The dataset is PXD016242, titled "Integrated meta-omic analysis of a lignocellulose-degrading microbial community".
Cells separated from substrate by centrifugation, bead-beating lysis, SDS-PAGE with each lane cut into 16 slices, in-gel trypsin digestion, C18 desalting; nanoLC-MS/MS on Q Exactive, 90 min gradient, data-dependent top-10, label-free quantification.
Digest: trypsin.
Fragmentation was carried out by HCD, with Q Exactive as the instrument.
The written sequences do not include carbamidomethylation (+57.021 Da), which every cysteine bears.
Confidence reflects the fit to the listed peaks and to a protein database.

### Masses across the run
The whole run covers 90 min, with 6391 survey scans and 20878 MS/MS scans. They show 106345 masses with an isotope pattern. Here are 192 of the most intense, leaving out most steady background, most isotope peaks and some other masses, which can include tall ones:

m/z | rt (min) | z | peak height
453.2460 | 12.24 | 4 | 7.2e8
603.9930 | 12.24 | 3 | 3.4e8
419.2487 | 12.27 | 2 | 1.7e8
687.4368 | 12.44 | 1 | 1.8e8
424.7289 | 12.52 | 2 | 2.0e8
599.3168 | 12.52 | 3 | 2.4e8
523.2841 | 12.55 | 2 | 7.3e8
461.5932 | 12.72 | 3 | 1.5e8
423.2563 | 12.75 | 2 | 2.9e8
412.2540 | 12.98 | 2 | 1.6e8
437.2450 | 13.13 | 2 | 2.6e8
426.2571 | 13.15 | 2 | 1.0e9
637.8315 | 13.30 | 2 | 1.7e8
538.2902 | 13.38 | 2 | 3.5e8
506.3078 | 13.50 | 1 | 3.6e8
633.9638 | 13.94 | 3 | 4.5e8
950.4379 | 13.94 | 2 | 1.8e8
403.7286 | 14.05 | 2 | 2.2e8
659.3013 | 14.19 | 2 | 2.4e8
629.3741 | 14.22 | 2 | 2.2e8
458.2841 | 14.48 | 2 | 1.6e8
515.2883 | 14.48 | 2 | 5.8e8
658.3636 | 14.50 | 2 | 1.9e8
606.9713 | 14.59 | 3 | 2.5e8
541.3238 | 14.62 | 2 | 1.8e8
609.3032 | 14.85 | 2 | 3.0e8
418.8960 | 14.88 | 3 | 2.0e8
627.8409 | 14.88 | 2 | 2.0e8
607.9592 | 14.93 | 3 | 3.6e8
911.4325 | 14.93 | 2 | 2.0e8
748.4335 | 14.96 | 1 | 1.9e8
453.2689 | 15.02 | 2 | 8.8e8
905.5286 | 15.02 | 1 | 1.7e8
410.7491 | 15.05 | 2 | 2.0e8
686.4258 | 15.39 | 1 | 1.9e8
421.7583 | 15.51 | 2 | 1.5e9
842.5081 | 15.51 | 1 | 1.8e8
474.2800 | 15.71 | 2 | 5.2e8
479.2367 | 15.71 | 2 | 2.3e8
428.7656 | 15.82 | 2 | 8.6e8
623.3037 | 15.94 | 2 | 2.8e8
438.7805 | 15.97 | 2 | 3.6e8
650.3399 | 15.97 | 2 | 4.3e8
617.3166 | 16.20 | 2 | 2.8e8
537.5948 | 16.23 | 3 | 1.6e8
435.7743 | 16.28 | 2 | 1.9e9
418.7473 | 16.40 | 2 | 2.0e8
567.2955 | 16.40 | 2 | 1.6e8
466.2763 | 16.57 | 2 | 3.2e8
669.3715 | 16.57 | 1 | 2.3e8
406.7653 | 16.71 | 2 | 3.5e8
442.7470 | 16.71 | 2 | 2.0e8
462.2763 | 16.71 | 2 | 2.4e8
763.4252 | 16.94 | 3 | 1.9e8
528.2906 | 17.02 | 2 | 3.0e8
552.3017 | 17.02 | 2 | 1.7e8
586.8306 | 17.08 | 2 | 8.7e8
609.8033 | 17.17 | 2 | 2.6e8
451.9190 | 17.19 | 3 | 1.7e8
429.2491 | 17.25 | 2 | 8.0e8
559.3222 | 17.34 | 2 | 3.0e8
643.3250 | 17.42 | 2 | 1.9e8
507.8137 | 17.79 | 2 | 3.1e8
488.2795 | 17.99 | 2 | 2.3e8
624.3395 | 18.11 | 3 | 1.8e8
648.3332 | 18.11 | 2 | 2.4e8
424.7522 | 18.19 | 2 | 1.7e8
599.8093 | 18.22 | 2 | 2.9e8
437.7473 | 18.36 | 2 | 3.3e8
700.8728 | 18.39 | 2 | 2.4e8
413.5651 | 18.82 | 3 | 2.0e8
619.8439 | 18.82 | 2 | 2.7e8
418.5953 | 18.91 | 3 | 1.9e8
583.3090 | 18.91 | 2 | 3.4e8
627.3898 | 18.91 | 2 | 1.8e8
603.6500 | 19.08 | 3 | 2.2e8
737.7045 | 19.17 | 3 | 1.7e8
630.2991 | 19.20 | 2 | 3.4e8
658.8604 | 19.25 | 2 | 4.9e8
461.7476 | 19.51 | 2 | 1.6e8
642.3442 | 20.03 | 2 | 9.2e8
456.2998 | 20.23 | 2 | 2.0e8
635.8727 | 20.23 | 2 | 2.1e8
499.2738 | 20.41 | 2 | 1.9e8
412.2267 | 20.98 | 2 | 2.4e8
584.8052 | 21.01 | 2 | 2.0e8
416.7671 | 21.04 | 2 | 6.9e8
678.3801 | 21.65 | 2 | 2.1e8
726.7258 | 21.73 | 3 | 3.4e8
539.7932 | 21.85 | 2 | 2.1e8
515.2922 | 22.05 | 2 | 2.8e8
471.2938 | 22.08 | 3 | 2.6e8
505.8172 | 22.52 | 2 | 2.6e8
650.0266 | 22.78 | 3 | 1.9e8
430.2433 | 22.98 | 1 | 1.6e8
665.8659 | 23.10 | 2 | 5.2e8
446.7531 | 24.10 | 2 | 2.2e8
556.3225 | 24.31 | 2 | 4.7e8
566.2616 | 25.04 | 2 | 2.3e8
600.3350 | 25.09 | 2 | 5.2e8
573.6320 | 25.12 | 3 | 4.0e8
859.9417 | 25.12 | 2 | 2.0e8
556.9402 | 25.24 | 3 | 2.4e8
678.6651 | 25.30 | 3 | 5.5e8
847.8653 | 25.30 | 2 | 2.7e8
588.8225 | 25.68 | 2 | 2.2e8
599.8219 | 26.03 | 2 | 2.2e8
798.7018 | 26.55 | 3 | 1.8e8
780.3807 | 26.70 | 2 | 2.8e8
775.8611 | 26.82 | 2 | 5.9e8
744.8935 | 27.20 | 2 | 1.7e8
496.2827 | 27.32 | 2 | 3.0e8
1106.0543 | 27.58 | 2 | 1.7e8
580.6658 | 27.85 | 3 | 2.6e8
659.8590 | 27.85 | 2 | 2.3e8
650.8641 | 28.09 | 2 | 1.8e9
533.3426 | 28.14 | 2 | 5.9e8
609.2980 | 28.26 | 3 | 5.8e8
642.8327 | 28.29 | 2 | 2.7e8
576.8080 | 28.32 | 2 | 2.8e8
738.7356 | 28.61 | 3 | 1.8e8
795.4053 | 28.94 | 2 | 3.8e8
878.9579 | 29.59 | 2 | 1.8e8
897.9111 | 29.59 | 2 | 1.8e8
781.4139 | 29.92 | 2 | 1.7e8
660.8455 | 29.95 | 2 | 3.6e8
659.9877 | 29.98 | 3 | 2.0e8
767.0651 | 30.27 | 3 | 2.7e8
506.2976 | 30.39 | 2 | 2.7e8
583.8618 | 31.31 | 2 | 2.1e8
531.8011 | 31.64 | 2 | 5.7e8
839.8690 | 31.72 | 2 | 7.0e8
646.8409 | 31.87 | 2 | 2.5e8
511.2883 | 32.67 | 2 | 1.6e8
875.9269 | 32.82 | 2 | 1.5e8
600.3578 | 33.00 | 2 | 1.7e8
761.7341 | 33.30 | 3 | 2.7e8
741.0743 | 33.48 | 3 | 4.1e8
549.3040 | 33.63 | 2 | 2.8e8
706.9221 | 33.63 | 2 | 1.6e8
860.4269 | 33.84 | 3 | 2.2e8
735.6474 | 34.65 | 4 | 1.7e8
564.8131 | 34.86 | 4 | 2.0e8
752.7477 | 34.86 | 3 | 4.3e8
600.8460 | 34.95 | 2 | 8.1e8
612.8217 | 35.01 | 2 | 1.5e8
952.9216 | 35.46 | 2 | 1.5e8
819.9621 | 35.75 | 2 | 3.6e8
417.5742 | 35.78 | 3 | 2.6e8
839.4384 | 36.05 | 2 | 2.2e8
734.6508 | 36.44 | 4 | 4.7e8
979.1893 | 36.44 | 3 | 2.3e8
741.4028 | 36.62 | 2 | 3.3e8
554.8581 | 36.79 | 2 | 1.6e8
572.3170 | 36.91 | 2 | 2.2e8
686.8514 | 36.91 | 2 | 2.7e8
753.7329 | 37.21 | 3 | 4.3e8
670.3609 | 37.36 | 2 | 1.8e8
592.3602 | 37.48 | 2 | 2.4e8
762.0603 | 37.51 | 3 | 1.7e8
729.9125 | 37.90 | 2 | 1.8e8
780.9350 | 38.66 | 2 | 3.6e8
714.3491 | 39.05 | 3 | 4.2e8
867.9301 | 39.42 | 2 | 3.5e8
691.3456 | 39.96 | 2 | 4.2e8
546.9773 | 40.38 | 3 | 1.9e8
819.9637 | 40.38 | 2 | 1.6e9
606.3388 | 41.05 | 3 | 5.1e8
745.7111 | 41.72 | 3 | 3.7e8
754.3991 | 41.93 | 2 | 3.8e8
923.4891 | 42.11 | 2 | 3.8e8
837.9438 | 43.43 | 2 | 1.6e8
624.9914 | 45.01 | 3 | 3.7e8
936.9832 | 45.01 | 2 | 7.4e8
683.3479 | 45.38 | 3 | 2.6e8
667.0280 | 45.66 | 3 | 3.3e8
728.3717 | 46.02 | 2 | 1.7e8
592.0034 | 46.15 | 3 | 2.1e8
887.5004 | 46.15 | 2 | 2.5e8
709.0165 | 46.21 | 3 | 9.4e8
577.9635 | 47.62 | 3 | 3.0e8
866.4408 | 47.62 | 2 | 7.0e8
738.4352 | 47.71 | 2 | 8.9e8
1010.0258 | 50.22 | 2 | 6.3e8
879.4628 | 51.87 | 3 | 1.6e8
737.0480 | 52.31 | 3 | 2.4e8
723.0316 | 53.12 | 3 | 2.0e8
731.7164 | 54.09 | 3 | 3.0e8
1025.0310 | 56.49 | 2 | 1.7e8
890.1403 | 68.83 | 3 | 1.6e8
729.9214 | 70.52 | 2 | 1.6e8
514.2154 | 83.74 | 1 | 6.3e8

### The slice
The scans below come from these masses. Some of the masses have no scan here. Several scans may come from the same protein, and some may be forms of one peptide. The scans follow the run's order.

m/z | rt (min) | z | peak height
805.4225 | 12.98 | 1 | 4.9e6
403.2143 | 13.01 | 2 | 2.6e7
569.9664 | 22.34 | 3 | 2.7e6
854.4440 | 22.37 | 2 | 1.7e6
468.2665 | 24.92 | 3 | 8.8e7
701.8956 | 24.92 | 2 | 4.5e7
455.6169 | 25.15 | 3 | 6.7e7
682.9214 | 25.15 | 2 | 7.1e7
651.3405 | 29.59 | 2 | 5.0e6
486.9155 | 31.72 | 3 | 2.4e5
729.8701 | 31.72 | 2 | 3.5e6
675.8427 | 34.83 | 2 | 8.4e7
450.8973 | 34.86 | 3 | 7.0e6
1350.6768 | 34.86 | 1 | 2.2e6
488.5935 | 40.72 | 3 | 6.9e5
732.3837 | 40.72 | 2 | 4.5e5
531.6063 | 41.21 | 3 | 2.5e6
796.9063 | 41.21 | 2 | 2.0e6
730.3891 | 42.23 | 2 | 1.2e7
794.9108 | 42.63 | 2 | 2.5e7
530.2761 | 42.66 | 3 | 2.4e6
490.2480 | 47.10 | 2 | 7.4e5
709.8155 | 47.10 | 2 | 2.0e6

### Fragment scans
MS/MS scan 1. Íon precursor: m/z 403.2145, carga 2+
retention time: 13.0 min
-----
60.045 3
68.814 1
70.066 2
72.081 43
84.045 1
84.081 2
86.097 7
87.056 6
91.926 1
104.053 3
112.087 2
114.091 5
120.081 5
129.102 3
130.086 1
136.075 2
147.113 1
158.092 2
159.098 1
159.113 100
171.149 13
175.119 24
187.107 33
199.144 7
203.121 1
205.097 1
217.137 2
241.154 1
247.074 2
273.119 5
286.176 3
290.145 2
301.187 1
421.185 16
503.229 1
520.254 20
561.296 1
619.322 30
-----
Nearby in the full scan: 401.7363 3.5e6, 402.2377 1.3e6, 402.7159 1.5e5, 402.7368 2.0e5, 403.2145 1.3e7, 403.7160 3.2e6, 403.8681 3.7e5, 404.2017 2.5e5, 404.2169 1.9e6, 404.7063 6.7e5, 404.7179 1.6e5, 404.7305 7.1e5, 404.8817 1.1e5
Candidate peptides: {"SVVVMDR": "firm"}
Source protein: Pyruvate synthase subunit PorA (Pyruvate oxidoreductasealpha chain) (POR) (Pyruvic-ferredoxin oxidoreductase subunit alpha) (COPRO5265_1197, B5Y9Q8, Coprothermobacter proteolyticus)
Fragment ions: 175.119 (y1), 290.145 (y2), 421.185 (y3), 520.254 (y4), 619.322 (y5), 187.107 (b2), 286.176 (b3), 158.092 (y1-NH3), 273.119 (y2-NH3), 503.229 (y4-NH3), 60.045 (a1), 159.113 (a2), 171.149 (int. VV-CO), 199.144 (int. VV), 247.074 (int. MD), 72.081 (imm(V)), 104.053 (imm(M)), 112.087 (imm(R-NH3))

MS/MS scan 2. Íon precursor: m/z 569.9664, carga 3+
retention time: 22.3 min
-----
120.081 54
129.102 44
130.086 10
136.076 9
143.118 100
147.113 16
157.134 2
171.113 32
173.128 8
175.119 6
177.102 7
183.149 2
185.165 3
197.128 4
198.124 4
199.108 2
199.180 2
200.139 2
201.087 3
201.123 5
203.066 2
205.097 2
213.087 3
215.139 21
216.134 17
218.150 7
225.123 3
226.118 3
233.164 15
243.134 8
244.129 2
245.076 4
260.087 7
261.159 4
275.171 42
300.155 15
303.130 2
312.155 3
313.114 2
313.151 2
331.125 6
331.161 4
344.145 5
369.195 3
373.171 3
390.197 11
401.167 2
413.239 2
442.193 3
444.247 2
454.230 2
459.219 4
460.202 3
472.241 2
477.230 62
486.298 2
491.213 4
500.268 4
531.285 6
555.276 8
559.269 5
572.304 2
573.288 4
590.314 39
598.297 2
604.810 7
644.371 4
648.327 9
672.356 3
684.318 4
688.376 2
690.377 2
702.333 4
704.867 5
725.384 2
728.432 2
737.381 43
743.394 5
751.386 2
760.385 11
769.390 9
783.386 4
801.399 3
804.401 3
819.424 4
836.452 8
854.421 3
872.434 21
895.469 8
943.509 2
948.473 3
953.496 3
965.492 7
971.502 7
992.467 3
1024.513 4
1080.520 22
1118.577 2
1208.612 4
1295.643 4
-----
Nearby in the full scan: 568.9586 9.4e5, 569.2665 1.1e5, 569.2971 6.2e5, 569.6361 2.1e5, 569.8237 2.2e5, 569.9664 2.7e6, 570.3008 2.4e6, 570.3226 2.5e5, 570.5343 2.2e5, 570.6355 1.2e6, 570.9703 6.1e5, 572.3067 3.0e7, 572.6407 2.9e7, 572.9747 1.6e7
Candidate peptides: {"GIELSKDEVFISDGAK": "firm"}
Source protein: LL-diaminopimelate aminotransferase (dapL1, L7VMI1, Thermoclostridium stercorarium)
Fragment ions: 147.113 (y1), 218.150 (y2), 275.171 (y3), 390.197 (y4), 477.230 (y5), 590.314 (y6), 737.381 (y7), 369.195 (y7²⁺), 836.452 (y8), 965.492 (y9), 1080.520 (y10), 1208.612 (y11), 604.810 (y11²⁺), 1295.643 (y12), 648.327 (y12²⁺), 704.867 (y13²⁺), 769.390 (y14²⁺), 171.113 (b2), 300.155 (b3), 413.239 (b4), 500.268 (b5), 743.394 (b7), 872.434 (b8), 971.502 (b9), 1118.577 (b10), 129.102 (y1-H2O), 130.086 (y1-NH3), 200.139 (y2-H2O), 201.123 (y2-NH3), 373.171 (y4-NH3), 459.219 (y5-H2O), 460.202 (y5-NH3), 572.304 (y6-H2O), 573.288 (y6-NH3), 819.424 (y8-NH3), 948.473 (y9-NH3), 760.385 (y14-H2O²⁺), 725.384 (b7-H2O), 854.421 (b8-H2O), 953.496 (b9-H2O), 143.118 (a2), 943.509 (a9), 198.124 (int. SK-H2O), 203.066 (int. SD), 215.139 (int. IE-CO), 216.134 (int. SK), 225.123 (int. IE-H2O), 233.164 (int. FI-CO), 243.134 (int. IE), 244.129 (int. KD), 245.076 (int. DE), 260.087 (int. SDG), 261.159 (int. FI), 313.151 (int. SKD-H2O), 331.125 (int. SDGA), 331.161 (int. SKD), 344.145 (int. DEV), 444.247 (int. LSKD), 472.241 (int. KDEV), 491.213 (int. DEVF), 120.081 (imm(F))

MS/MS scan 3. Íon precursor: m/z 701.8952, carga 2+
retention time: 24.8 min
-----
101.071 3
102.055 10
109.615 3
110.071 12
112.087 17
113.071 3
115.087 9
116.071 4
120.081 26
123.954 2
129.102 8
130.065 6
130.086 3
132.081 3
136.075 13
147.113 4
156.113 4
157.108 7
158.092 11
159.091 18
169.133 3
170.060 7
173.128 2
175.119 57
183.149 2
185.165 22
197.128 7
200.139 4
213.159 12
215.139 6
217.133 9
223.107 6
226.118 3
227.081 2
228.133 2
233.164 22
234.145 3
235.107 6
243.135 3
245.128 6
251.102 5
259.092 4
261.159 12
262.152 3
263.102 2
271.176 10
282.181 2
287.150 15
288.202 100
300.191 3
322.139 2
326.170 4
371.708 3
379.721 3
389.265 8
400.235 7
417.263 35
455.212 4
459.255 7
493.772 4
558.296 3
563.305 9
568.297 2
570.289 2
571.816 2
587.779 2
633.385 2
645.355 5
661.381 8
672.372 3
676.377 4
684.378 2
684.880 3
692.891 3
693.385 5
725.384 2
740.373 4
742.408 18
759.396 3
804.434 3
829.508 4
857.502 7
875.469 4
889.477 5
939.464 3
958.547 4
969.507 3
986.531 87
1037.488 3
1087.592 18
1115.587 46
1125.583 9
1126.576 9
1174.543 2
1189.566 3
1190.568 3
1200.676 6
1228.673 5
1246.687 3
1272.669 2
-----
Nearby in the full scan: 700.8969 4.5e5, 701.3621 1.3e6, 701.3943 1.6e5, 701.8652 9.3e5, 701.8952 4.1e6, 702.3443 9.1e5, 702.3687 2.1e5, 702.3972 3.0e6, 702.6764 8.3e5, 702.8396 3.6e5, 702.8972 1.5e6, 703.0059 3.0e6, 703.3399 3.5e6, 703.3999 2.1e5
Candidate peptides: {"LFRPFPVEEIR": "firm"}
Source protein: Pyruvate synthase subunit PorA (Pyruvate oxidoreductasealpha chain) (POR) (Pyruvic-ferredoxin oxidoreductase subunit alpha) (COPRO5265_1197, B5Y9Q8, Coprothermobacter proteolyticus)
Fragment ions: 175.119 (y1), 288.202 (y2), 645.355 (y5), 742.408 (y6), 371.708 (y6²⁺), 889.477 (y7), 571.816 (y9²⁺), 261.159 (b2), 417.263 (b3), 661.381 (b5), 379.721 (b6²⁺), 857.502 (b7), 493.772 (b8²⁺), 1115.587 (b9), 558.296 (b9²⁺), 1228.673 (b10), 157.108 (y1-H2O), 158.092 (y1-NH3), 271.176 (y2-NH3), 725.384 (y6-NH3), 563.305 (y9-NH3²⁺), 1272.669 (y10-NH3), 400.235 (b3-NH3), 233.164 (a2), 389.265 (a3), 633.385 (a5), 829.508 (a7), 1087.592 (a9), 1200.676 (a10), 692.891 (prec-H2O²⁺), 693.385 (prec-NH3²⁺), 169.133 (int. PV-CO), 197.128 (int. PV), 215.139 (int. EI-CO), 217.133 (int. PF-CO), 243.135 (int. EI), 245.128 (int. PF), 259.092 (int. EE), 326.170 (int. PVE), 455.212 (int. PVEE), 568.297 (int. PVEEI), 570.289 (int. PFPVE), 102.055 (imm(E)), 112.087 (imm(R-NH3)), 120.081 (imm(F))

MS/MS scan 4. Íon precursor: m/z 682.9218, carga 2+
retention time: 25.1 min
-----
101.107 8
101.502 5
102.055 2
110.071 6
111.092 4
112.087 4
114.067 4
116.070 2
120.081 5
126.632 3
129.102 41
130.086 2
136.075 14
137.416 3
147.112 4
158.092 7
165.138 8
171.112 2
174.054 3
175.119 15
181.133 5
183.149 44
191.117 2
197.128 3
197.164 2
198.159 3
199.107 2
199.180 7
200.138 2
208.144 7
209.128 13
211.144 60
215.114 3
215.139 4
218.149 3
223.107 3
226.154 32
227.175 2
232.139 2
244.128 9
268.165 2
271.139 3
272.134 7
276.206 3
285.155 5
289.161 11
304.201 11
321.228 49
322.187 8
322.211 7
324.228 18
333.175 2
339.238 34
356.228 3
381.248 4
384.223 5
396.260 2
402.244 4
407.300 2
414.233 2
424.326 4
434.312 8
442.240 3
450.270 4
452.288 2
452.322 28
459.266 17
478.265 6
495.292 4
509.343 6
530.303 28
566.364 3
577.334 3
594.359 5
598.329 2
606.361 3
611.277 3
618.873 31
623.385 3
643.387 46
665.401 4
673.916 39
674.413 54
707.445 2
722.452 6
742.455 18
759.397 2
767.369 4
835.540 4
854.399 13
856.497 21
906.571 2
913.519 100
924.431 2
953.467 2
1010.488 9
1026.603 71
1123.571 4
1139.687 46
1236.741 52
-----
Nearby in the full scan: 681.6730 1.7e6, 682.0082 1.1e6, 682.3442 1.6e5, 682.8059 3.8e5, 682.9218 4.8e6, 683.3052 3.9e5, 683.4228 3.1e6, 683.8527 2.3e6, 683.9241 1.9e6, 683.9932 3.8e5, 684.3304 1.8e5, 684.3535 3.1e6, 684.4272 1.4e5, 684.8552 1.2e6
Candidate peptides: {"KPLLGNVIAGLGGR": "firm"}
Source protein: Pyruvate synthase subunit PorA (Pyruvate oxidoreductasealpha chain) (POR) (Pyruvic-ferredoxin oxidoreductase subunit alpha) (COPRO5265_1197, B5Y9Q8, Coprothermobacter proteolyticus)
Fragment ions: 175.119 (y1), 232.139 (y2), 289.161 (y3), 402.244 (y4), 459.266 (y5), 530.303 (y6), 643.387 (y7), 742.455 (y8), 856.497 (y9), 913.519 (y10), 1026.603 (y11), 1139.687 (y12), 1236.741 (y13), 618.873 (y13²⁺), 226.154 (b2), 339.238 (b3), 452.322 (b4), 509.343 (b5), 623.385 (b6), 722.452 (b7), 835.540 (b8), 906.571 (b9), 158.092 (y1-NH3), 215.114 (y2-NH3), 272.134 (y3-NH3), 442.240 (y5-NH3), 208.144 (b2-H2O), 209.128 (b2-NH3), 321.228 (b3-H2O), 322.211 (b3-NH3), 434.312 (b4-H2O), 606.361 (b6-NH3), 101.107 (a1), 198.159 (a2), 424.326 (a4), 673.916 (prec-H2O²⁺), 674.413 (prec-NH3²⁺), 171.112 (int. LG), 183.149 (int. PL-CO), 199.180 (int. LL-CO), 211.144 (int. PL), 227.175 (int. LL), 271.139 (int. GNV), 285.155 (int. LGN), 324.228 (int. PLL), 381.248 (int. PLLG), 384.223 (int. LGNV), 495.292 (int. PLLGN), 594.359 (int. PLLGNV), 112.087 (imm(R-NH3))

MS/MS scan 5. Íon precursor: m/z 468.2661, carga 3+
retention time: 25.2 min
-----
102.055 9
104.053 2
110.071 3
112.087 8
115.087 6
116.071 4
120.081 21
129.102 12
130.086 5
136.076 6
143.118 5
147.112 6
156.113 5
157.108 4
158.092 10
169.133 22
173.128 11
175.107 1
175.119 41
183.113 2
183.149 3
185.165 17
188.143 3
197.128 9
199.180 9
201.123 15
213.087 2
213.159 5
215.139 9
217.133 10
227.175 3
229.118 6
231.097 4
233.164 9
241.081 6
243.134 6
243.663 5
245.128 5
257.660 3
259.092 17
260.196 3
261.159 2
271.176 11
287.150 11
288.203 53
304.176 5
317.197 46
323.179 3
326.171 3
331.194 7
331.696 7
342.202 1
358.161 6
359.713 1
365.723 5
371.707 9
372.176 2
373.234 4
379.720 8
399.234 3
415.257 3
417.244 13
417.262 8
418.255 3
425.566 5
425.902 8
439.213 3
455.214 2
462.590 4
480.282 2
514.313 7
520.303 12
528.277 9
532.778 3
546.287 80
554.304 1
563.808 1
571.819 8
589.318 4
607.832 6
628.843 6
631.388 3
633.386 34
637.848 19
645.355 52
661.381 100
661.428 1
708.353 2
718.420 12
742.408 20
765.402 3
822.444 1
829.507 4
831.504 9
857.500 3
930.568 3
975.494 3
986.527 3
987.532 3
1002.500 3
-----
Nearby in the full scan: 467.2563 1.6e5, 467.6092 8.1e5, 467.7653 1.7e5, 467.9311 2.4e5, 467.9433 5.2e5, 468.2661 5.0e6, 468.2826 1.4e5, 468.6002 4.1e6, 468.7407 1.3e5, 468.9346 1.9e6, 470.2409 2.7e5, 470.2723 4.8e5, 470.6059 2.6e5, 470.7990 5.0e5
The same neutral mass as scan 3, in a different charge state and at about the same time. Shared peaks include that scan's b6²⁺, b7, y1, y2, y5, y6, y6²⁺ and y9²⁺.
Candidate peptides: {"LFRPFPVEEIR": "firm"}
Source protein: Pyruvate synthase subunit PorA (Pyruvate oxidoreductasealpha chain) (POR) (Pyruvic-ferredoxin oxidoreductase subunit alpha) (COPRO5265_1197, B5Y9Q8, Coprothermobacter proteolyticus)
Fragment ions: 175.119 (y1), 288.203 (y2), 417.244 (y3), 546.287 (y4), 645.355 (y5), 323.179 (y5²⁺), 742.408 (y6), 371.707 (y6²⁺), 571.819 (y9²⁺), 261.159 (b2), 417.262 (b3), 514.313 (b4), 257.660 (b4²⁺), 661.381 (b5), 331.194 (b5²⁺), 379.720 (b6²⁺), 857.500 (b7), 157.108 (y1-H2O), 158.092 (y1-NH3), 271.176 (y2-NH3), 399.234 (y3-H2O), 528.277 (y4-H2O), 233.164 (a2), 633.386 (a5), 829.507 (a7), 462.590 (prec-NH3³⁺), 169.133 (int. PV-CO), 197.128 (int. PV), 201.123 (int. VE-CO), 215.139 (int. EI-CO), 217.133 (int. PF-CO), 229.118 (int. VE), 231.097 (int. EE-CO), 241.081 (int. EE-H2O), 243.134 (int. EI), 245.128 (int. PF), 259.092 (int. EE), 304.176 (int. FR), 326.171 (int. PVE), 358.161 (int. VEE), 372.176 (int. EEI), 455.214 (int. PVEE), 102.055 (imm(E)), 112.087 (imm(R-NH3)), 120.081 (imm(F))

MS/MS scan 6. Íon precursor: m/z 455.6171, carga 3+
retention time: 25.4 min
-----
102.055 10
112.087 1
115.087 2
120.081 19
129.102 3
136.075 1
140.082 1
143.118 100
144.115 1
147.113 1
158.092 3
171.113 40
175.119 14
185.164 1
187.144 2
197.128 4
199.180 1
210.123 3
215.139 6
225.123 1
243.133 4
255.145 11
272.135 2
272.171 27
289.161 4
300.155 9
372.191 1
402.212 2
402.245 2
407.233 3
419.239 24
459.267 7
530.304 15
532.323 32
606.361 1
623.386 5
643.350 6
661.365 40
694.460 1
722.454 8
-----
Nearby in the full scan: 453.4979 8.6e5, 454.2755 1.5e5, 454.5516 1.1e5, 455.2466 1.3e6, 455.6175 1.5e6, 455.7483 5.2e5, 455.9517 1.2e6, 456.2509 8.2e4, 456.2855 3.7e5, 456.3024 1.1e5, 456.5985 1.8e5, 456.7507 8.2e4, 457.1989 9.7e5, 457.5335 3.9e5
Same neutral mass as scan 4, in a different charge state and at about the same time. Shared peaks include that scan's b6, b7, y1, y3, y4, y5 and y6.
Candidate peptides: {"KPLLGNVIAGLGGR": "good"}
Source protein: Pyruvate synthase subunit PorA (Pyruvate oxidoreductasealpha chain) (POR) (Pyruvic-ferredoxin oxidoreductase subunit alpha) (COPRO5265_1197, B5Y9Q8, Coprothermobacter proteolyticus)
Fragment ions: 175.119 (y1), 289.161 (y3), 402.245 (y4), 459.267 (y5), 530.304 (y6), 623.386 (b6), 722.454 (b7), 158.092 (y1-NH3), 272.135 (y3-NH3), 606.361 (b6-NH3), 694.460 (a7), 112.087 (imm(R-NH3))

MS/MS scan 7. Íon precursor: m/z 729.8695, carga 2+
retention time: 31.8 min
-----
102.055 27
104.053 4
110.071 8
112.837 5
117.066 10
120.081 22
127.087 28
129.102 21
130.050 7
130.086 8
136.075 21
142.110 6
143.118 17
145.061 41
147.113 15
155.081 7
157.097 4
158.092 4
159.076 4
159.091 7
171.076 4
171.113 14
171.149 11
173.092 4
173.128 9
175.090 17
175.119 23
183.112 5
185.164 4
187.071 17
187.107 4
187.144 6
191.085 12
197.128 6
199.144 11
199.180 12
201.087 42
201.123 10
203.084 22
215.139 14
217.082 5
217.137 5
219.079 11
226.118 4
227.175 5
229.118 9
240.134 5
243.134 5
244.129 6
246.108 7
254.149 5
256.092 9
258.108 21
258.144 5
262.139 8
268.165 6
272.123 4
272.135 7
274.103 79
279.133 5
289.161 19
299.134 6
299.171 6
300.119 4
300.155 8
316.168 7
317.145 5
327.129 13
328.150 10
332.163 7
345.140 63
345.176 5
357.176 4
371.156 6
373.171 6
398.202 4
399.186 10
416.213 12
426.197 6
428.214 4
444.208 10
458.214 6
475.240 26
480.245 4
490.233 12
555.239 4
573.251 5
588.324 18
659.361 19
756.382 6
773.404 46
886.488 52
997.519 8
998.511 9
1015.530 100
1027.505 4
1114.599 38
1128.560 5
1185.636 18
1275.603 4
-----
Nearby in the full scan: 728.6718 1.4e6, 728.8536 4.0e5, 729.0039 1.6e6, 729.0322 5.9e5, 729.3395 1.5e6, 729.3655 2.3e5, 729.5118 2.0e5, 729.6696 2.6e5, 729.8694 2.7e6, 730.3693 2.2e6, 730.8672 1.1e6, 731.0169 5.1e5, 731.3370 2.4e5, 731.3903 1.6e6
Candidate peptides: {"SGEAVELNALWNR": "firm"}
Source protein: LL-diaminopimelate aminotransferase (dapL1, L7VMI1, Thermoclostridium stercorarium)
Fragment ions: 175.119 (y1), 289.161 (y2), 475.240 (y3), 588.324 (y4), 659.361 (y5), 773.404 (y6), 886.488 (y7), 1015.530 (y8), 1114.599 (y9), 1185.636 (y10), 145.061 (b2), 274.103 (b3), 345.140 (b4), 444.208 (b5), 573.251 (b6), 158.092 (y1-NH3), 272.135 (y2-NH3), 458.214 (y3-NH3), 756.382 (y6-NH3), 997.519 (y8-H2O), 998.511 (y8-NH3), 256.092 (b3-H2O), 327.129 (b4-H2O), 426.197 (b5-H2O), 555.239 (b6-H2O), 117.066 (a2), 246.108 (a3), 317.145 (a4), 416.213 (a5), 143.118 (int. AV-CO), 159.076 (int. GE-CO), 171.113 (int. AV), 173.092 (int. EA-CO), 187.071 (int. GE), 201.087 (int. EA), 201.123 (int. VE-CO), 215.139 (int. EL-CO), 229.118 (int. VE), 243.134 (int. EL), 258.108 (int. GEA), 299.171 (int. LNA), 300.155 (int. EAV), 357.176 (int. ELN), 428.214 (int. ELNA), 102.055 (imm(E)), 159.091 (imm(W))
Probable second peptide in the scan: M(+15.99)ALTAAEYLAFDK, 2+, precursor 730.36. Ions: 147.113 (y1), 219.079 (b2), 262.139 (y2), 332.163 (b3), 480.245 (y4), 1027.505 (y9), 1128.560 (y10)

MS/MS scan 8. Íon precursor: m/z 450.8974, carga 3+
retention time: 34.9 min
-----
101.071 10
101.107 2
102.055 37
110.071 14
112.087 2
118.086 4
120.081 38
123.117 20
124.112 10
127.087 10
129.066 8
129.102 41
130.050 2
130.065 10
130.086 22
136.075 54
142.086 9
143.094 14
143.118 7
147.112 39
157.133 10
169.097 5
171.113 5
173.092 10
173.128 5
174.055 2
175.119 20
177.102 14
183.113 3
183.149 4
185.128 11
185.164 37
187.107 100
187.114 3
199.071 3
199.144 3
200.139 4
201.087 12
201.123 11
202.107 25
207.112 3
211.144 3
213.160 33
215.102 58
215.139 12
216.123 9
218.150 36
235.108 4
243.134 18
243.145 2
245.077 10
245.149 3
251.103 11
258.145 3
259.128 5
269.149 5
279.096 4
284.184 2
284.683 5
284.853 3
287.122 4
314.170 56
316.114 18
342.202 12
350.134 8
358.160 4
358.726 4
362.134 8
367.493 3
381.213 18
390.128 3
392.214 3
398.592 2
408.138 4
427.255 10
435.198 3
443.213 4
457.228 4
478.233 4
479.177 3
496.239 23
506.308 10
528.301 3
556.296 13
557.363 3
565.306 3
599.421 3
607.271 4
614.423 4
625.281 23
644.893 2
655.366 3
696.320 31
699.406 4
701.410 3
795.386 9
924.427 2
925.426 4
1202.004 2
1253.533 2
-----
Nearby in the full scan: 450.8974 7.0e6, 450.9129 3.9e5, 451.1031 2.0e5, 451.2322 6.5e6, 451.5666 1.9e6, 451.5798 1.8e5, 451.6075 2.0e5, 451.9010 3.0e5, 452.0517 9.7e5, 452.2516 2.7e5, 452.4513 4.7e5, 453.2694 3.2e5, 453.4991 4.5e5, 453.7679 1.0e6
Candidate peptides: {"DVVLEVAEDYAK": "firm"}
Source protein: Pyruvate synthase subunit PorA (Pyruvate oxidoreductasealpha chain) (POR) (Pyruvic-ferredoxin oxidoreductase subunit alpha) (COPRO5265_1197, B5Y9Q8, Coprothermobacter proteolyticus)
Fragment ions: 147.112 (y1), 218.150 (y2), 381.213 (y3), 496.239 (y4), 625.281 (y5), 696.320 (y6), 795.386 (y7), 924.427 (y8), 215.102 (b2), 314.170 (b3), 427.255 (b4), 556.296 (b5), 655.366 (b6), 129.102 (y1-H2O), 130.086 (y1-NH3), 200.139 (y2-H2O), 201.123 (y2-NH3), 478.233 (y4-H2O), 607.271 (y5-H2O), 187.107 (a2), 528.301 (a5), 143.118 (int. VA-CO), 171.113 (int. VA), 173.092 (int. AE-CO), 185.164 (int. VL-CO), 199.144 (int. VV), 201.087 (int. AE), 207.112 (int. YA-CO), 213.160 (int. VL), 215.139 (int. LE-CO), 235.108 (int. YA), 243.134 (int. LE), 245.077 (int. ED), 251.103 (int. DY-CO), 279.096 (int. DY), 316.114 (int. AED), 342.202 (int. VLE), 350.134 (int. DYA), 390.128 (int. EDY-H2O), 408.138 (int. EDY), 479.177 (int. AEDY), 101.107 (imm(K)), 102.055 (imm(E)), 136.075 (imm(Y))

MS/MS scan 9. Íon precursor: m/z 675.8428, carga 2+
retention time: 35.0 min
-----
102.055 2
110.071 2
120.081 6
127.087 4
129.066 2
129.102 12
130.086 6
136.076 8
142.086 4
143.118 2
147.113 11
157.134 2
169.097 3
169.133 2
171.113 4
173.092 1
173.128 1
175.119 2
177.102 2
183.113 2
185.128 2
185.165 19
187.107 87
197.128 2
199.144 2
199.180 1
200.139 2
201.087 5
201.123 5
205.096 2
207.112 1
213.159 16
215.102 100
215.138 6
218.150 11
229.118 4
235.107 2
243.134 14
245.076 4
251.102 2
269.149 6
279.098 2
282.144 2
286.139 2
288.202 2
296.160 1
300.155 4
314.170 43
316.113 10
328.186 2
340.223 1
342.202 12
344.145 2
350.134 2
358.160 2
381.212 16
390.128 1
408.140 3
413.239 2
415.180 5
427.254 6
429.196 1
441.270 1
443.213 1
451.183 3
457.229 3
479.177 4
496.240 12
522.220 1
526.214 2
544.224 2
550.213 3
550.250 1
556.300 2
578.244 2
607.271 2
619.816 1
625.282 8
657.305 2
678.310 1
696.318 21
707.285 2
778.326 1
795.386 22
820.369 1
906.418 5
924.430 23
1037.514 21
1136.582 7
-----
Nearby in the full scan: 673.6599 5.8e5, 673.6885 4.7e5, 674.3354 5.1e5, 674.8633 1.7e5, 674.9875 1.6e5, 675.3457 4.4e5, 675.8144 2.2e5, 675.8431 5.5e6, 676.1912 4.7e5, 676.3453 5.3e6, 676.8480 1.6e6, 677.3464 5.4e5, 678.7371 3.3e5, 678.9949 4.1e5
The same neutral mass as scan 8, in a different charge state and at about the same time. Shared peaks include scan 8's y1, y2, y3, y4, y5, y6, y7 and y8.
Candidate peptides: {"DVVLEVAEDYAK": "firm"}
Source protein: Pyruvate synthase subunit PorA (Pyruvate oxidoreductasealpha chain) (POR) (Pyruvic-ferredoxin oxidoreductase subunit alpha) (COPRO5265_1197, B5Y9Q8, Coprothermobacter proteolyticus)
Fragment ions: 147.113 (y1), 218.150 (y2), 381.212 (y3), 496.240 (y4), 625.282 (y5), 696.318 (y6), 795.386 (y7), 924.430 (y8), 1037.514 (y9), 1136.582 (y10), 215.102 (b2), 314.170 (b3), 427.254 (b4), 556.300 (b5), 129.102 (y1-H2O), 130.086 (y1-NH3), 200.139 (y2-H2O), 201.123 (y2-NH3), 607.271 (y5-H2O), 678.310 (y6-H2O), 906.418 (y8-H2O), 296.160 (b3-H2O), 187.107 (a2), 143.118 (int. VA-CO), 171.113 (int. VA), 173.092 (int. AE-CO), 185.165 (int. VL-CO), 199.144 (int. VV), 201.087 (int. AE), 207.112 (int. YA-CO), 213.159 (int. VL), 215.138 (int. LE-CO), 229.118 (int. EV), 235.107 (int. YA), 243.134 (int. LE), 245.076 (int. ED), 251.102 (int. DY-CO), 279.098 (int. DY), 282.144 (int. EVA-H2O), 300.155 (int. EVA), 316.113 (int. AED), 342.202 (int. VLE), 350.134 (int. DYA), 390.128 (int. EDY-H2O), 408.140 (int. EDY), 413.239 (int. LEVA), 415.180 (int. VAED), 429.196 (int. EVAE), 441.270 (int. VVLE), 479.177 (int. AEDY), 102.055 (imm(E)), 136.076 (imm(Y))

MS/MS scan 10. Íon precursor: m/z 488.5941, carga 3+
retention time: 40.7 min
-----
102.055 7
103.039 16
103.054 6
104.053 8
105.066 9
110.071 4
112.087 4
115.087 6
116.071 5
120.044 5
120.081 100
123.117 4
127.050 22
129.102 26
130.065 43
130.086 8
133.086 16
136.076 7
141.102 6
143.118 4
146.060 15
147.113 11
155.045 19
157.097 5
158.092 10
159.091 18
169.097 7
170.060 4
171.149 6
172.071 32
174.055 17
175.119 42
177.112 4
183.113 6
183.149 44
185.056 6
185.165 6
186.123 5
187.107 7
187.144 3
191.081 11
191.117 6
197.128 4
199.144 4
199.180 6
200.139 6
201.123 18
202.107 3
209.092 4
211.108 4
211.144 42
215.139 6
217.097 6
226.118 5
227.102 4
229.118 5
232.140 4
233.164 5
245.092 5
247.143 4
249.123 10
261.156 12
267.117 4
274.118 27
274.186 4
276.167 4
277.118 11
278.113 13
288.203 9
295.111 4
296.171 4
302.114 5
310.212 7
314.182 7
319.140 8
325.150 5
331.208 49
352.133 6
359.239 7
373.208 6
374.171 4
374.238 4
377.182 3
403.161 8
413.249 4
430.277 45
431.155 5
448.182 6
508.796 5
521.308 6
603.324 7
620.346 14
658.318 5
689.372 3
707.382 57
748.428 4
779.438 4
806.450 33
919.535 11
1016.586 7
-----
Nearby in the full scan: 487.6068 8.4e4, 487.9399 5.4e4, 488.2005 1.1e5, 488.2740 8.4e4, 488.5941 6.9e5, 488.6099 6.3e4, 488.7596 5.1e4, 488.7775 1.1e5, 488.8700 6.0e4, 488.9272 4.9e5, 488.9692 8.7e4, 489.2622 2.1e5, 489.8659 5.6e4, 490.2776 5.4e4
Candidate peptides: {"GNFEPLVSW(+3.99)VGVR": "good"}
Source protein: Pyruvate synthase subunit PorA (Pyruvate oxidoreductasealpha chain) (POR) (Pyruvic-ferredoxin oxidoreductase subunit alpha) (COPRO5265_1197, B5Y9Q8, Coprothermobacter proteolyticus)
Fragment ions: 175.119 (y1), 274.186 (y2), 331.208 (y3), 430.277 (y4), 620.346 (y5), 707.382 (y6), 806.450 (y7), 919.535 (y8), 1016.586 (y9), 508.796 (y9²⁺), 172.071 (b2), 319.140 (b3), 448.182 (b4), 658.318 (b6), 158.092 (y1-NH3), 314.182 (y3-NH3), 413.249 (y4-NH3), 603.324 (y5-NH3), 689.372 (y6-H2O), 155.045 (b2-NH3), 302.114 (b3-NH3), 431.155 (b4-NH3), 129.102 (int. VG-CO), 157.097 (int. VG), 169.097 (int. VS-H2O), 183.149 (int. PL-CO), 187.107 (int. VS), 209.092 (int. EP-H2O), 211.144 (int. PL), 227.102 (int. EP), 249.123 (int. FE-CO), 277.118 (int. FE), 278.113 (int. SW(+3.99)), 310.212 (int. PLV), 374.171 (int. FEP), 377.182 (int. VSW(+3.99)), 102.055 (imm(E)), 112.087 (imm(R-NH3)), 120.081 (imm(F)), 159.091 (imm(W))

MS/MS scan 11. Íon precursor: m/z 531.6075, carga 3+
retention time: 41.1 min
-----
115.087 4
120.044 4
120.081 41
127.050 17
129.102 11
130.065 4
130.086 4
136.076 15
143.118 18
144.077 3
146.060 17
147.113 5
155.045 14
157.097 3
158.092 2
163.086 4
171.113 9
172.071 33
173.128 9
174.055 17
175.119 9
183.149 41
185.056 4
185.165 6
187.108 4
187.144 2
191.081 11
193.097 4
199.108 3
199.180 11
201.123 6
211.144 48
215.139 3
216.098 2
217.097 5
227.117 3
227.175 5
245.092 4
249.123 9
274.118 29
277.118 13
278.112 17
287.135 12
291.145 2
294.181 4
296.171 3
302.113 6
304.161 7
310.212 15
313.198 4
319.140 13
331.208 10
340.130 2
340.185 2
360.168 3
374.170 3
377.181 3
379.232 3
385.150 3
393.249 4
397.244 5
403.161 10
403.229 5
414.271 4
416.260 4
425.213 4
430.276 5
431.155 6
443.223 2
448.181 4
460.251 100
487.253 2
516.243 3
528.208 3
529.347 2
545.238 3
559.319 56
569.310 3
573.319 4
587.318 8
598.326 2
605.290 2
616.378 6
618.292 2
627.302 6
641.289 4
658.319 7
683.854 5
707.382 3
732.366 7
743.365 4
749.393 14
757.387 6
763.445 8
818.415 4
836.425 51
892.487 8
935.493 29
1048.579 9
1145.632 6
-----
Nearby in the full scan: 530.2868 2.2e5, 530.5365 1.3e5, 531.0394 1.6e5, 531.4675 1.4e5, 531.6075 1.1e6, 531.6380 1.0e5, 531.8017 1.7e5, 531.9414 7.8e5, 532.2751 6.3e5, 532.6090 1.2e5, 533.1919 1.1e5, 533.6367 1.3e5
Relative to scan 10, the neutral mass is about 129.04 Da heavier. The peaks in common include scan 10's b2, b3, b4 and b6. Moved by the same mass: that scan's y1 to 304.161 (y2 here), y2 to 403.229 (y3 here), y3 to 460.251 (y4 here), y4 to 559.319 (y5 here), y5 to 749.393 (y6 here).
Candidate peptides: {"GNFEPLVSW(+3.99)VGVRE": "good"}
Source protein: Pyruvate synthase subunit PorA (Pyruvate oxidoreductasealpha chain) (POR) (Pyruvic-ferredoxin oxidoreductase subunit alpha) (COPRO5265_1197, B5Y9Q8, Coprothermobacter proteolyticus)
Fragment ions: 304.161 (y2), 403.229 (y3), 460.251 (y4), 559.319 (y5), 749.393 (y6), 836.425 (y7), 935.493 (y8), 1048.579 (y9), 1145.632 (y10), 573.319 (y10²⁺), 172.071 (b2), 319.140 (b3), 448.181 (b4), 545.238 (b5), 658.319 (b6), 757.387 (b7), 287.135 (y2-NH3), 443.223 (y4-NH3), 732.366 (y6-NH3), 818.415 (y7-H2O), 155.045 (b2-NH3), 302.113 (b3-NH3), 431.155 (b4-NH3), 528.208 (b5-NH3), 641.289 (b6-NH3), 144.077 (a2), 291.145 (a3), 129.102 (int. VG-CO), 157.097 (int. VG), 183.149 (int. PL-CO), 187.108 (int. VS), 211.144 (int. PL), 249.123 (int. FE-CO), 277.118 (int. FE), 278.112 (int. SW(+3.99)), 310.212 (int. PLV), 313.198 (int. GVR), 340.185 (int. EPL), 374.170 (int. FEP), 377.181 (int. VSW(+3.99)), 397.244 (int. PLVS), 487.253 (int. FEPL), 587.318 (int. PLVSW(+3.99)), 120.081 (imm(F))

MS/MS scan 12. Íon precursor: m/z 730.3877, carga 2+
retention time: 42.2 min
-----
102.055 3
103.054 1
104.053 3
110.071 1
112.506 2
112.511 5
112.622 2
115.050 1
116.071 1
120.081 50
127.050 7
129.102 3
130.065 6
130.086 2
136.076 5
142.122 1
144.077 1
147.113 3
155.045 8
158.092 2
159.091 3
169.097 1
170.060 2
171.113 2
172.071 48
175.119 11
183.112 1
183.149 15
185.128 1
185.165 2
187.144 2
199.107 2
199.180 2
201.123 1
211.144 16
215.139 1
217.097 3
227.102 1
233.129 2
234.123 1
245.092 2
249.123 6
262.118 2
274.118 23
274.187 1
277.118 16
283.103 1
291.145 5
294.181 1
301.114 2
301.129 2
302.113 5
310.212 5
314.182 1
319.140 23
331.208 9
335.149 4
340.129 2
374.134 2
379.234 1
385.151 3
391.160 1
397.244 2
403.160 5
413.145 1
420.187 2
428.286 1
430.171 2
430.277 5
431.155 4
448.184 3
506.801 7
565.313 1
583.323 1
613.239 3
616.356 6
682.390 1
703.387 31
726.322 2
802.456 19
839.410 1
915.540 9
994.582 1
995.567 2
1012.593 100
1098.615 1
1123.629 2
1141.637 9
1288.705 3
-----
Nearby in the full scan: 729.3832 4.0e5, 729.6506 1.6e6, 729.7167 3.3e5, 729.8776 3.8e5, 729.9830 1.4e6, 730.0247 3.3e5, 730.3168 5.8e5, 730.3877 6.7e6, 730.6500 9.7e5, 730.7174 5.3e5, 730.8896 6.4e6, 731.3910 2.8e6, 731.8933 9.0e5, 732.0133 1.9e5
Against scan 10, the neutral mass is about 4.00 Da lighter. Recurring here: scan 10's b2, b3, b4, y1, y2, y3 and y4. Shifted by that mass: scan 10's y5 to 616.356, y6 to 703.387, y7 to 802.456, y8 to 915.540, y9 to 1012.593.
Candidate peptides: {"GNFEPLVSWVGVR": "firm"}
Source protein: Pyruvate synthase subunit PorA (Pyruvate oxidoreductasealpha chain) (POR) (Pyruvic-ferredoxin oxidoreductase subunit alpha) (COPRO5265_1197, B5Y9Q8, Coprothermobacter proteolyticus)
Fragment ions: 175.119 (y1), 274.187 (y2), 331.208 (y3), 430.277 (y4), 616.356 (y5), 703.387 (y6), 802.456 (y7), 915.540 (y8), 1012.593 (y9), 506.801 (y9²⁺), 1141.637 (y10), 1288.705 (y11), 172.071 (b2), 319.140 (b3), 448.184 (b4), 158.092 (y1-NH3), 314.182 (y3-NH3), 994.582 (y9-H2O), 995.567 (y9-NH3), 1123.629 (y10-H2O), 155.045 (b2-NH3), 301.129 (b3-H2O), 302.113 (b3-NH3), 430.171 (b4-H2O), 431.155 (b4-NH3), 144.077 (a2), 291.145 (a3), 420.187 (a4), 183.149 (int. PL-CO), 199.107 (int. EP-CO), 211.144 (int. PL), 227.102 (int. EP), 234.123 (int. NF-CO), 249.123 (int. FE-CO), 262.118 (int. NF), 274.118 (int. SW), 277.118 (int. FE), 310.212 (int. PLV), 391.160 (int. NFE), 397.244 (int. PLVS), 583.323 (int. PLVSW), 682.390 (int. PLVSWV), 102.055 (imm(E)), 120.081 (imm(F)), 159.091 (imm(W))

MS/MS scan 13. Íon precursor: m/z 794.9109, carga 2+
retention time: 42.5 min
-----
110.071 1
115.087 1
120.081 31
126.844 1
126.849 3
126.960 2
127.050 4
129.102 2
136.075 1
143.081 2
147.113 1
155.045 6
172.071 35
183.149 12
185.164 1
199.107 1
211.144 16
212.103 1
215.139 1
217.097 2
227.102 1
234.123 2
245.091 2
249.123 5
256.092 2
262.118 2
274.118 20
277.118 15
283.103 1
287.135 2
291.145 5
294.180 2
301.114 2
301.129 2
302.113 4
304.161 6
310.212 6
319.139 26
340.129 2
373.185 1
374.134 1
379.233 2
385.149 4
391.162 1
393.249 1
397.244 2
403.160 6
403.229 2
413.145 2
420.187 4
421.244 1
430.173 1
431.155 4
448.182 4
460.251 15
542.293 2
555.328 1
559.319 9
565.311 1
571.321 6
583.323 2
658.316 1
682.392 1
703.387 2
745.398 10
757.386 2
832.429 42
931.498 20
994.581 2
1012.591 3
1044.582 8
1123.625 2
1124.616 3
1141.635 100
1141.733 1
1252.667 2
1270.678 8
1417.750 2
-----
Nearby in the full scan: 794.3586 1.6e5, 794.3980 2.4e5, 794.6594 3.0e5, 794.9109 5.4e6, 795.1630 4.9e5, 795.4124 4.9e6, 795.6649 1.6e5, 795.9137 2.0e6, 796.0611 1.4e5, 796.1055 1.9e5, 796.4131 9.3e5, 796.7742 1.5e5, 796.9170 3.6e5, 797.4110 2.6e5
Relative to scan 11, the neutral mass is about 3.99 Da lighter. Shared peaks include scan 11's b3, b4, b6, b7, y2, y3, y4 and y5. Shifted by that mass: that scan's y6 to 745.398, y7 to 832.429, y8 to 931.498, y9 to 1044.582, y10 to 1141.635.
Candidate peptides: {"GNFEPLVSWVGVRE": "firm"}
Source protein: Pyruvate synthase subunit PorA (Pyruvate oxidoreductasealpha chain) (POR) (Pyruvic-ferredoxin oxidoreductase subunit alpha) (COPRO5265_1197, B5Y9Q8, Coprothermobacter proteolyticus)
Fragment ions: 304.161 (y2), 403.229 (y3), 460.251 (y4), 559.319 (y5), 745.398 (y6), 832.429 (y7), 931.498 (y8), 1044.582 (y9), 1141.635 (y10), 571.321 (y10²⁺), 1270.678 (y11), 1417.750 (y12), 172.071 (b2), 319.139 (b3), 448.182 (b4), 658.316 (b6), 757.386 (b7), 287.135 (y2-NH3), 542.293 (y5-NH3), 1123.625 (y10-H2O), 1124.616 (y10-NH3), 1252.667 (y11-H2O), 155.045 (b2-NH3), 301.129 (b3-H2O), 302.113 (b3-NH3), 430.173 (b4-H2O), 431.155 (b4-NH3), 291.145 (a3), 420.187 (a4), 183.149 (int. PL-CO), 199.107 (int. EP-CO), 211.144 (int. PL), 227.102 (int. EP), 234.123 (int. NF-CO), 249.123 (int. FE-CO), 262.118 (int. NF), 274.118 (int. SW), 277.118 (int. FE), 310.212 (int. PLV), 373.185 (int. VSW), 391.162 (int. NFE), 397.244 (int. PLVS), 583.323 (int. PLVSW), 682.392 (int. PLVSWV), 120.081 (imm(F))

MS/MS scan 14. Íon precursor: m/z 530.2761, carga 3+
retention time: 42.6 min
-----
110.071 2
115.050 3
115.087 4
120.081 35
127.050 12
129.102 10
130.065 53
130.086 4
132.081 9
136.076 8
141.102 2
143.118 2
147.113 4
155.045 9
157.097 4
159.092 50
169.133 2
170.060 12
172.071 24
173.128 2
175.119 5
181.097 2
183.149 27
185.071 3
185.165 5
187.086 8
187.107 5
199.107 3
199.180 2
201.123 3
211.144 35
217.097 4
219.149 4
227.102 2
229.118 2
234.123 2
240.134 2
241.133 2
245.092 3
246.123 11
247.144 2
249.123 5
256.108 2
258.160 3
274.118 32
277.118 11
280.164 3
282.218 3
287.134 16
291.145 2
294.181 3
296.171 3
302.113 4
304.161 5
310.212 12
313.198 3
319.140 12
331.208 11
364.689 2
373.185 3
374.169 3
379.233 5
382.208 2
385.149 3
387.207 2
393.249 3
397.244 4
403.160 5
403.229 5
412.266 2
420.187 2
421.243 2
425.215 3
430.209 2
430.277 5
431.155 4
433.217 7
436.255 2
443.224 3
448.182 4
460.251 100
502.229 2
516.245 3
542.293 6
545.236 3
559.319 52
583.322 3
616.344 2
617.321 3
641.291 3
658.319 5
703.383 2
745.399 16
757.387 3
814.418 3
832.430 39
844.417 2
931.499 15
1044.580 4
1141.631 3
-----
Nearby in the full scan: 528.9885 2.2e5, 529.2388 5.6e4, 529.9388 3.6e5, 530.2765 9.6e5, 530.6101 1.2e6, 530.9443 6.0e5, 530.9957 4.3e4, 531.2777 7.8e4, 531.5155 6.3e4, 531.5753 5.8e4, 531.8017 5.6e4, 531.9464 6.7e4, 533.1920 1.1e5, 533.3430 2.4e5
The same neutral mass as scan 13, at another charge and at about the same time. Shared peaks include scan 13's y3, y4, y5, y6, y7, y8, y9 and y10.
Candidate peptides: {"GNFEPLVSWVGVRE": "firm"}
Source protein: Pyruvate synthase subunit PorA (Pyruvate oxidoreductasealpha chain) (POR) (Pyruvic-ferredoxin oxidoreductase subunit alpha) (COPRO5265_1197, B5Y9Q8, Coprothermobacter proteolyticus)
Fragment ions: 304.161 (y2), 403.229 (y3), 460.251 (y4), 559.319 (y5), 280.164 (y5²⁺), 745.399 (y6), 832.430 (y7), 931.499 (y8), 1044.580 (y9), 1141.631 (y10), 172.071 (b2), 319.140 (b3), 448.182 (b4), 545.236 (b5), 658.319 (b6), 757.387 (b7), 844.417 (b8), 287.134 (y2-NH3), 443.224 (y4-NH3), 542.293 (y5-NH3), 364.689 (y6-NH3²⁺), 814.418 (y7-H2O), 155.045 (b2-NH3), 302.113 (b3-NH3), 431.155 (b4-NH3), 641.291 (b6-NH3), 291.145 (a3), 420.187 (a4), 129.102 (int. VG-CO), 157.097 (int. VG), 183.149 (int. PL-CO), 187.107 (int. VS), 199.107 (int. EP-CO), 211.144 (int. PL), 227.102 (int. EP), 246.123 (int. SW-CO), 249.123 (int. FE-CO), 256.108 (int. SW-H2O), 274.118 (int. SW), 277.118 (int. FE), 310.212 (int. PLV), 313.198 (int. GVR), 373.185 (int. VSW), 374.169 (int. FEP), 397.244 (int. PLVS), 412.266 (int. VGVR), 430.209 (int. SWVG), 583.322 (int. PLVSW), 120.081 (imm(F)), 159.092 (imm(W))

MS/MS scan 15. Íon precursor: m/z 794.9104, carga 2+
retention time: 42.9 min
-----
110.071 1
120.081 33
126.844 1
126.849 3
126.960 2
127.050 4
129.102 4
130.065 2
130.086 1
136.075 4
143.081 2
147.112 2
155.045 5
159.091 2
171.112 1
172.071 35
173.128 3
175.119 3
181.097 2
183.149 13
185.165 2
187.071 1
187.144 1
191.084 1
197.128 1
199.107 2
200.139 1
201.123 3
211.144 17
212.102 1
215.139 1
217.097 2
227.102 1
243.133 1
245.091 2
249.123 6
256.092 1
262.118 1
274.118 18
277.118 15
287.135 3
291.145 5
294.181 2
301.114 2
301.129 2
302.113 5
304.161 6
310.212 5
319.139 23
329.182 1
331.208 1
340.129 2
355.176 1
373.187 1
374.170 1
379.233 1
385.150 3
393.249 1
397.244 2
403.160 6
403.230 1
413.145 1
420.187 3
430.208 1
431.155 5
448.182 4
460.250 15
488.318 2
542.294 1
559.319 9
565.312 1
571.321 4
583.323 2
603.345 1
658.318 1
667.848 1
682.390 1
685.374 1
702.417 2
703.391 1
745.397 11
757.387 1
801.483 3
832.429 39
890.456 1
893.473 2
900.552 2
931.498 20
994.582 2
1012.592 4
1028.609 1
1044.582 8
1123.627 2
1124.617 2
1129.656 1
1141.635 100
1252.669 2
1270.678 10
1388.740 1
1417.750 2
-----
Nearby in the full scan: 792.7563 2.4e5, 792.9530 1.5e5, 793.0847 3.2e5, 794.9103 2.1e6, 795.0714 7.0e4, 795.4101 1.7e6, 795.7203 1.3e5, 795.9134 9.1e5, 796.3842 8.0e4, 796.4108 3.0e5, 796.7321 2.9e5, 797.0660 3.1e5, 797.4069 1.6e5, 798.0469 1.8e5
The same neutral mass as scan 14, at another charge and at about the same time. Recurring here: scan 14's y3, y4, y5, y6, y7, y8, y9 and y10.
Candidate peptides: {"GNFEPLVSWVGVRE": "firm"}
Source protein: Pyruvate synthase subunit PorA (Pyruvate oxidoreductasealpha chain) (POR) (Pyruvic-ferredoxin oxidoreductase subunit alpha) (COPRO5265_1197, B5Y9Q8, Coprothermobacter proteolyticus)
Fragment ions: 304.161 (y2), 403.230 (y3), 460.250 (y4), 559.319 (y5), 745.397 (y6), 832.429 (y7), 931.498 (y8), 1044.582 (y9), 1141.635 (y10), 571.321 (y10²⁺), 1270.678 (y11), 1417.750 (y12), 172.071 (b2), 319.139 (b3), 448.182 (b4), 658.318 (b6), 757.387 (b7), 287.135 (y2-NH3), 542.294 (y5-NH3), 1123.627 (y10-H2O), 1124.617 (y10-NH3), 1252.669 (y11-H2O), 155.045 (b2-NH3), 301.129 (b3-H2O), 302.113 (b3-NH3), 431.155 (b4-NH3), 291.145 (a3), 420.187 (a4), 183.149 (int. PL-CO), 199.107 (int. EP-CO), 211.144 (int. PL), 227.102 (int. EP), 249.123 (int. FE-CO), 262.118 (int. NF), 274.118 (int. SW), 277.118 (int. FE), 310.212 (int. PLV), 355.176 (int. VSW-H2O), 373.187 (int. VSW), 374.170 (int. FEP), 397.244 (int. PLVS), 430.208 (int. SWVG), 583.323 (int. PLVSW), 682.390 (int. PLVSWV), 120.081 (imm(F)), 159.091 (imm(W))

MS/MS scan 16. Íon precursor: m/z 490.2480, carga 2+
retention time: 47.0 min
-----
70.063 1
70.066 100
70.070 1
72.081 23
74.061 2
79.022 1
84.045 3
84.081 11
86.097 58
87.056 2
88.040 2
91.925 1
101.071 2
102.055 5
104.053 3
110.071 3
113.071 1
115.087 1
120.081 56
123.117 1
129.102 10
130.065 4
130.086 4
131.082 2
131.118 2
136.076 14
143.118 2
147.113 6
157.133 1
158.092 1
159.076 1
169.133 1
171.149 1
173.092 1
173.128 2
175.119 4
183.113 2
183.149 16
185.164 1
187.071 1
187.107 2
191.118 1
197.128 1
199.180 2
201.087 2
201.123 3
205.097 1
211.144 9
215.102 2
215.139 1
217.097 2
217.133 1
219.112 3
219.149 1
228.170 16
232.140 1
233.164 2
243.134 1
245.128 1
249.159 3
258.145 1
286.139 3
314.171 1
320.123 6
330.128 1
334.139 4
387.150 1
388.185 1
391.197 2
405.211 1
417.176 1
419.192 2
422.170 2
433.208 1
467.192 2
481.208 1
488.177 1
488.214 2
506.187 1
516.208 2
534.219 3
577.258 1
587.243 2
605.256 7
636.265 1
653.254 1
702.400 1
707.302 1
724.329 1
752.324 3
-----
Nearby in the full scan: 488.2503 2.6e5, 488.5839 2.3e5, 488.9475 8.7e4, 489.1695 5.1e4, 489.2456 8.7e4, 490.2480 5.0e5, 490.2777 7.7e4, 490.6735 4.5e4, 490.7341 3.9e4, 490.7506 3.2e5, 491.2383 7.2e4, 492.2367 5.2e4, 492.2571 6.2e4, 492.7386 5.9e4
Candidate peptides: no confident match

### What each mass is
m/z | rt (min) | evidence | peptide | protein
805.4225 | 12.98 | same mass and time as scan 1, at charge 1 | SVVVMDR | Pyruvate synthase subunit PorA (Pyruvate oxidoreductasealpha chain) (POR) (Pyruvic-ferredoxin oxidoreductase subunit alpha) (B5Y9Q8)
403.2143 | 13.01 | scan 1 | SVVVMDR | Pyruvate synthase subunit PorA (Pyruvate oxidoreductasealpha chain) (POR) (Pyruvic-ferredoxin oxidoreductase subunit alpha) (B5Y9Q8)
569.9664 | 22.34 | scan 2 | GIELSKDEVFISDGAK | dapL1
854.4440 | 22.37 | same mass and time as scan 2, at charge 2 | GIELSKDEVFISDGAK | dapL1
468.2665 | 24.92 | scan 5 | LFRPFPVEEIR | Pyruvate synthase subunit PorA (Pyruvate oxidoreductasealpha chain) (POR) (Pyruvic-ferredoxin oxidoreductase subunit alpha) (B5Y9Q8)
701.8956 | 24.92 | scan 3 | LFRPFPVEEIR | Pyruvate synthase subunit PorA (Pyruvate oxidoreductasealpha chain) (POR) (Pyruvic-ferredoxin oxidoreductase subunit alpha) (B5Y9Q8)
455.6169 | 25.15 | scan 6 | KPLLGNVIAGLGGR | Pyruvate synthase subunit PorA (Pyruvate oxidoreductasealpha chain) (POR) (Pyruvic-ferredoxin oxidoreductase subunit alpha) (B5Y9Q8)
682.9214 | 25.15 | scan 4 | KPLLGNVIAGLGGR | Pyruvate synthase subunit PorA (Pyruvate oxidoreductasealpha chain) (POR) (Pyruvic-ferredoxin oxidoreductase subunit alpha) (B5Y9Q8)
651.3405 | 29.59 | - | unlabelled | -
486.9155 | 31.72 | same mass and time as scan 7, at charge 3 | SGEAVELNALWNR | dapL1
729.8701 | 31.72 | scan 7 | SGEAVELNALWNR | dapL1
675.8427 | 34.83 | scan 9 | DVVLEVAEDYAK | Pyruvate synthase subunit PorA (Pyruvate oxidoreductasealpha chain) (POR) (Pyruvic-ferredoxin oxidoreductase subunit alpha) (B5Y9Q8)
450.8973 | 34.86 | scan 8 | DVVLEVAEDYAK | Pyruvate synthase subunit PorA (Pyruvate oxidoreductasealpha chain) (POR) (Pyruvic-ferredoxin oxidoreductase subunit alpha) (B5Y9Q8)
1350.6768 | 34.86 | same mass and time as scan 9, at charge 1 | DVVLEVAEDYAK | Pyruvate synthase subunit PorA (Pyruvate oxidoreductasealpha chain) (POR) (Pyruvic-ferredoxin oxidoreductase subunit alpha) (B5Y9Q8)
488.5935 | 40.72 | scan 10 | GNFEPLVSW(+3.99)VGVR | Pyruvate synthase subunit PorA (Pyruvate oxidoreductasealpha chain) (POR) (Pyruvic-ferredoxin oxidoreductase subunit alpha) (B5Y9Q8)
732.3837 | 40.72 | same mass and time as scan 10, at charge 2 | GNFEPLVSW(+3.99)VGVR | Pyruvate synthase subunit PorA (Pyruvate oxidoreductasealpha chain) (POR) (Pyruvic-ferredoxin oxidoreductase subunit alpha) (B5Y9Q8)
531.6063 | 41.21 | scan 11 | GNFEPLVSW(+3.99)VGVRE | Pyruvate synthase subunit PorA (Pyruvate oxidoreductasealpha chain) (POR) (Pyruvic-ferredoxin oxidoreductase subunit alpha) (B5Y9Q8)
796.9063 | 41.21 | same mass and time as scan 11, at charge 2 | GNFEPLVSW(+3.99)VGVRE | Pyruvate synthase subunit PorA (Pyruvate oxidoreductasealpha chain) (POR) (Pyruvic-ferredoxin oxidoreductase subunit alpha) (B5Y9Q8)
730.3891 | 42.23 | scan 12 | GNFEPLVSWVGVR | Pyruvate synthase subunit PorA (Pyruvate oxidoreductasealpha chain) (POR) (Pyruvic-ferredoxin oxidoreductase subunit alpha) (B5Y9Q8)
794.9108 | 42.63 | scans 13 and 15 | GNFEPLVSWVGVRE | Pyruvate synthase subunit PorA (Pyruvate oxidoreductasealpha chain) (POR) (Pyruvic-ferredoxin oxidoreductase subunit alpha) (B5Y9Q8)
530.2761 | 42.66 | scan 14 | GNFEPLVSWVGVRE | Pyruvate synthase subunit PorA (Pyruvate oxidoreductasealpha chain) (POR) (Pyruvic-ferredoxin oxidoreductase subunit alpha) (B5Y9Q8)
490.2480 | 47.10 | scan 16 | unlabelled | -
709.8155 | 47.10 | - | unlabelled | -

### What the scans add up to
- Scans 1, 3, 4, 5, 6, 8, 9, 10, 11, 12, 13, 14 and 15: 6 peptides of Pyruvate synthase subunit PorA (Pyruvate oxidoreductasealpha chain) (POR) (Pyruvic-ferredoxin oxidoreductase subunit alpha) (COPRO5265_1197, B5Y9Q8, Coprothermobacter proteolyticus). These scans cover residues 233-244, 296-306, 314-320, 345-358 and 379-392 of its 392 residues.
- Scans 2 and 7: 2 peptides of LL-diaminopimelate aminotransferase (dapL1, L7VMI1, Thermoclostridium stercorarium). These scans cover residues 94-109 and 274-286 of its 411 residues.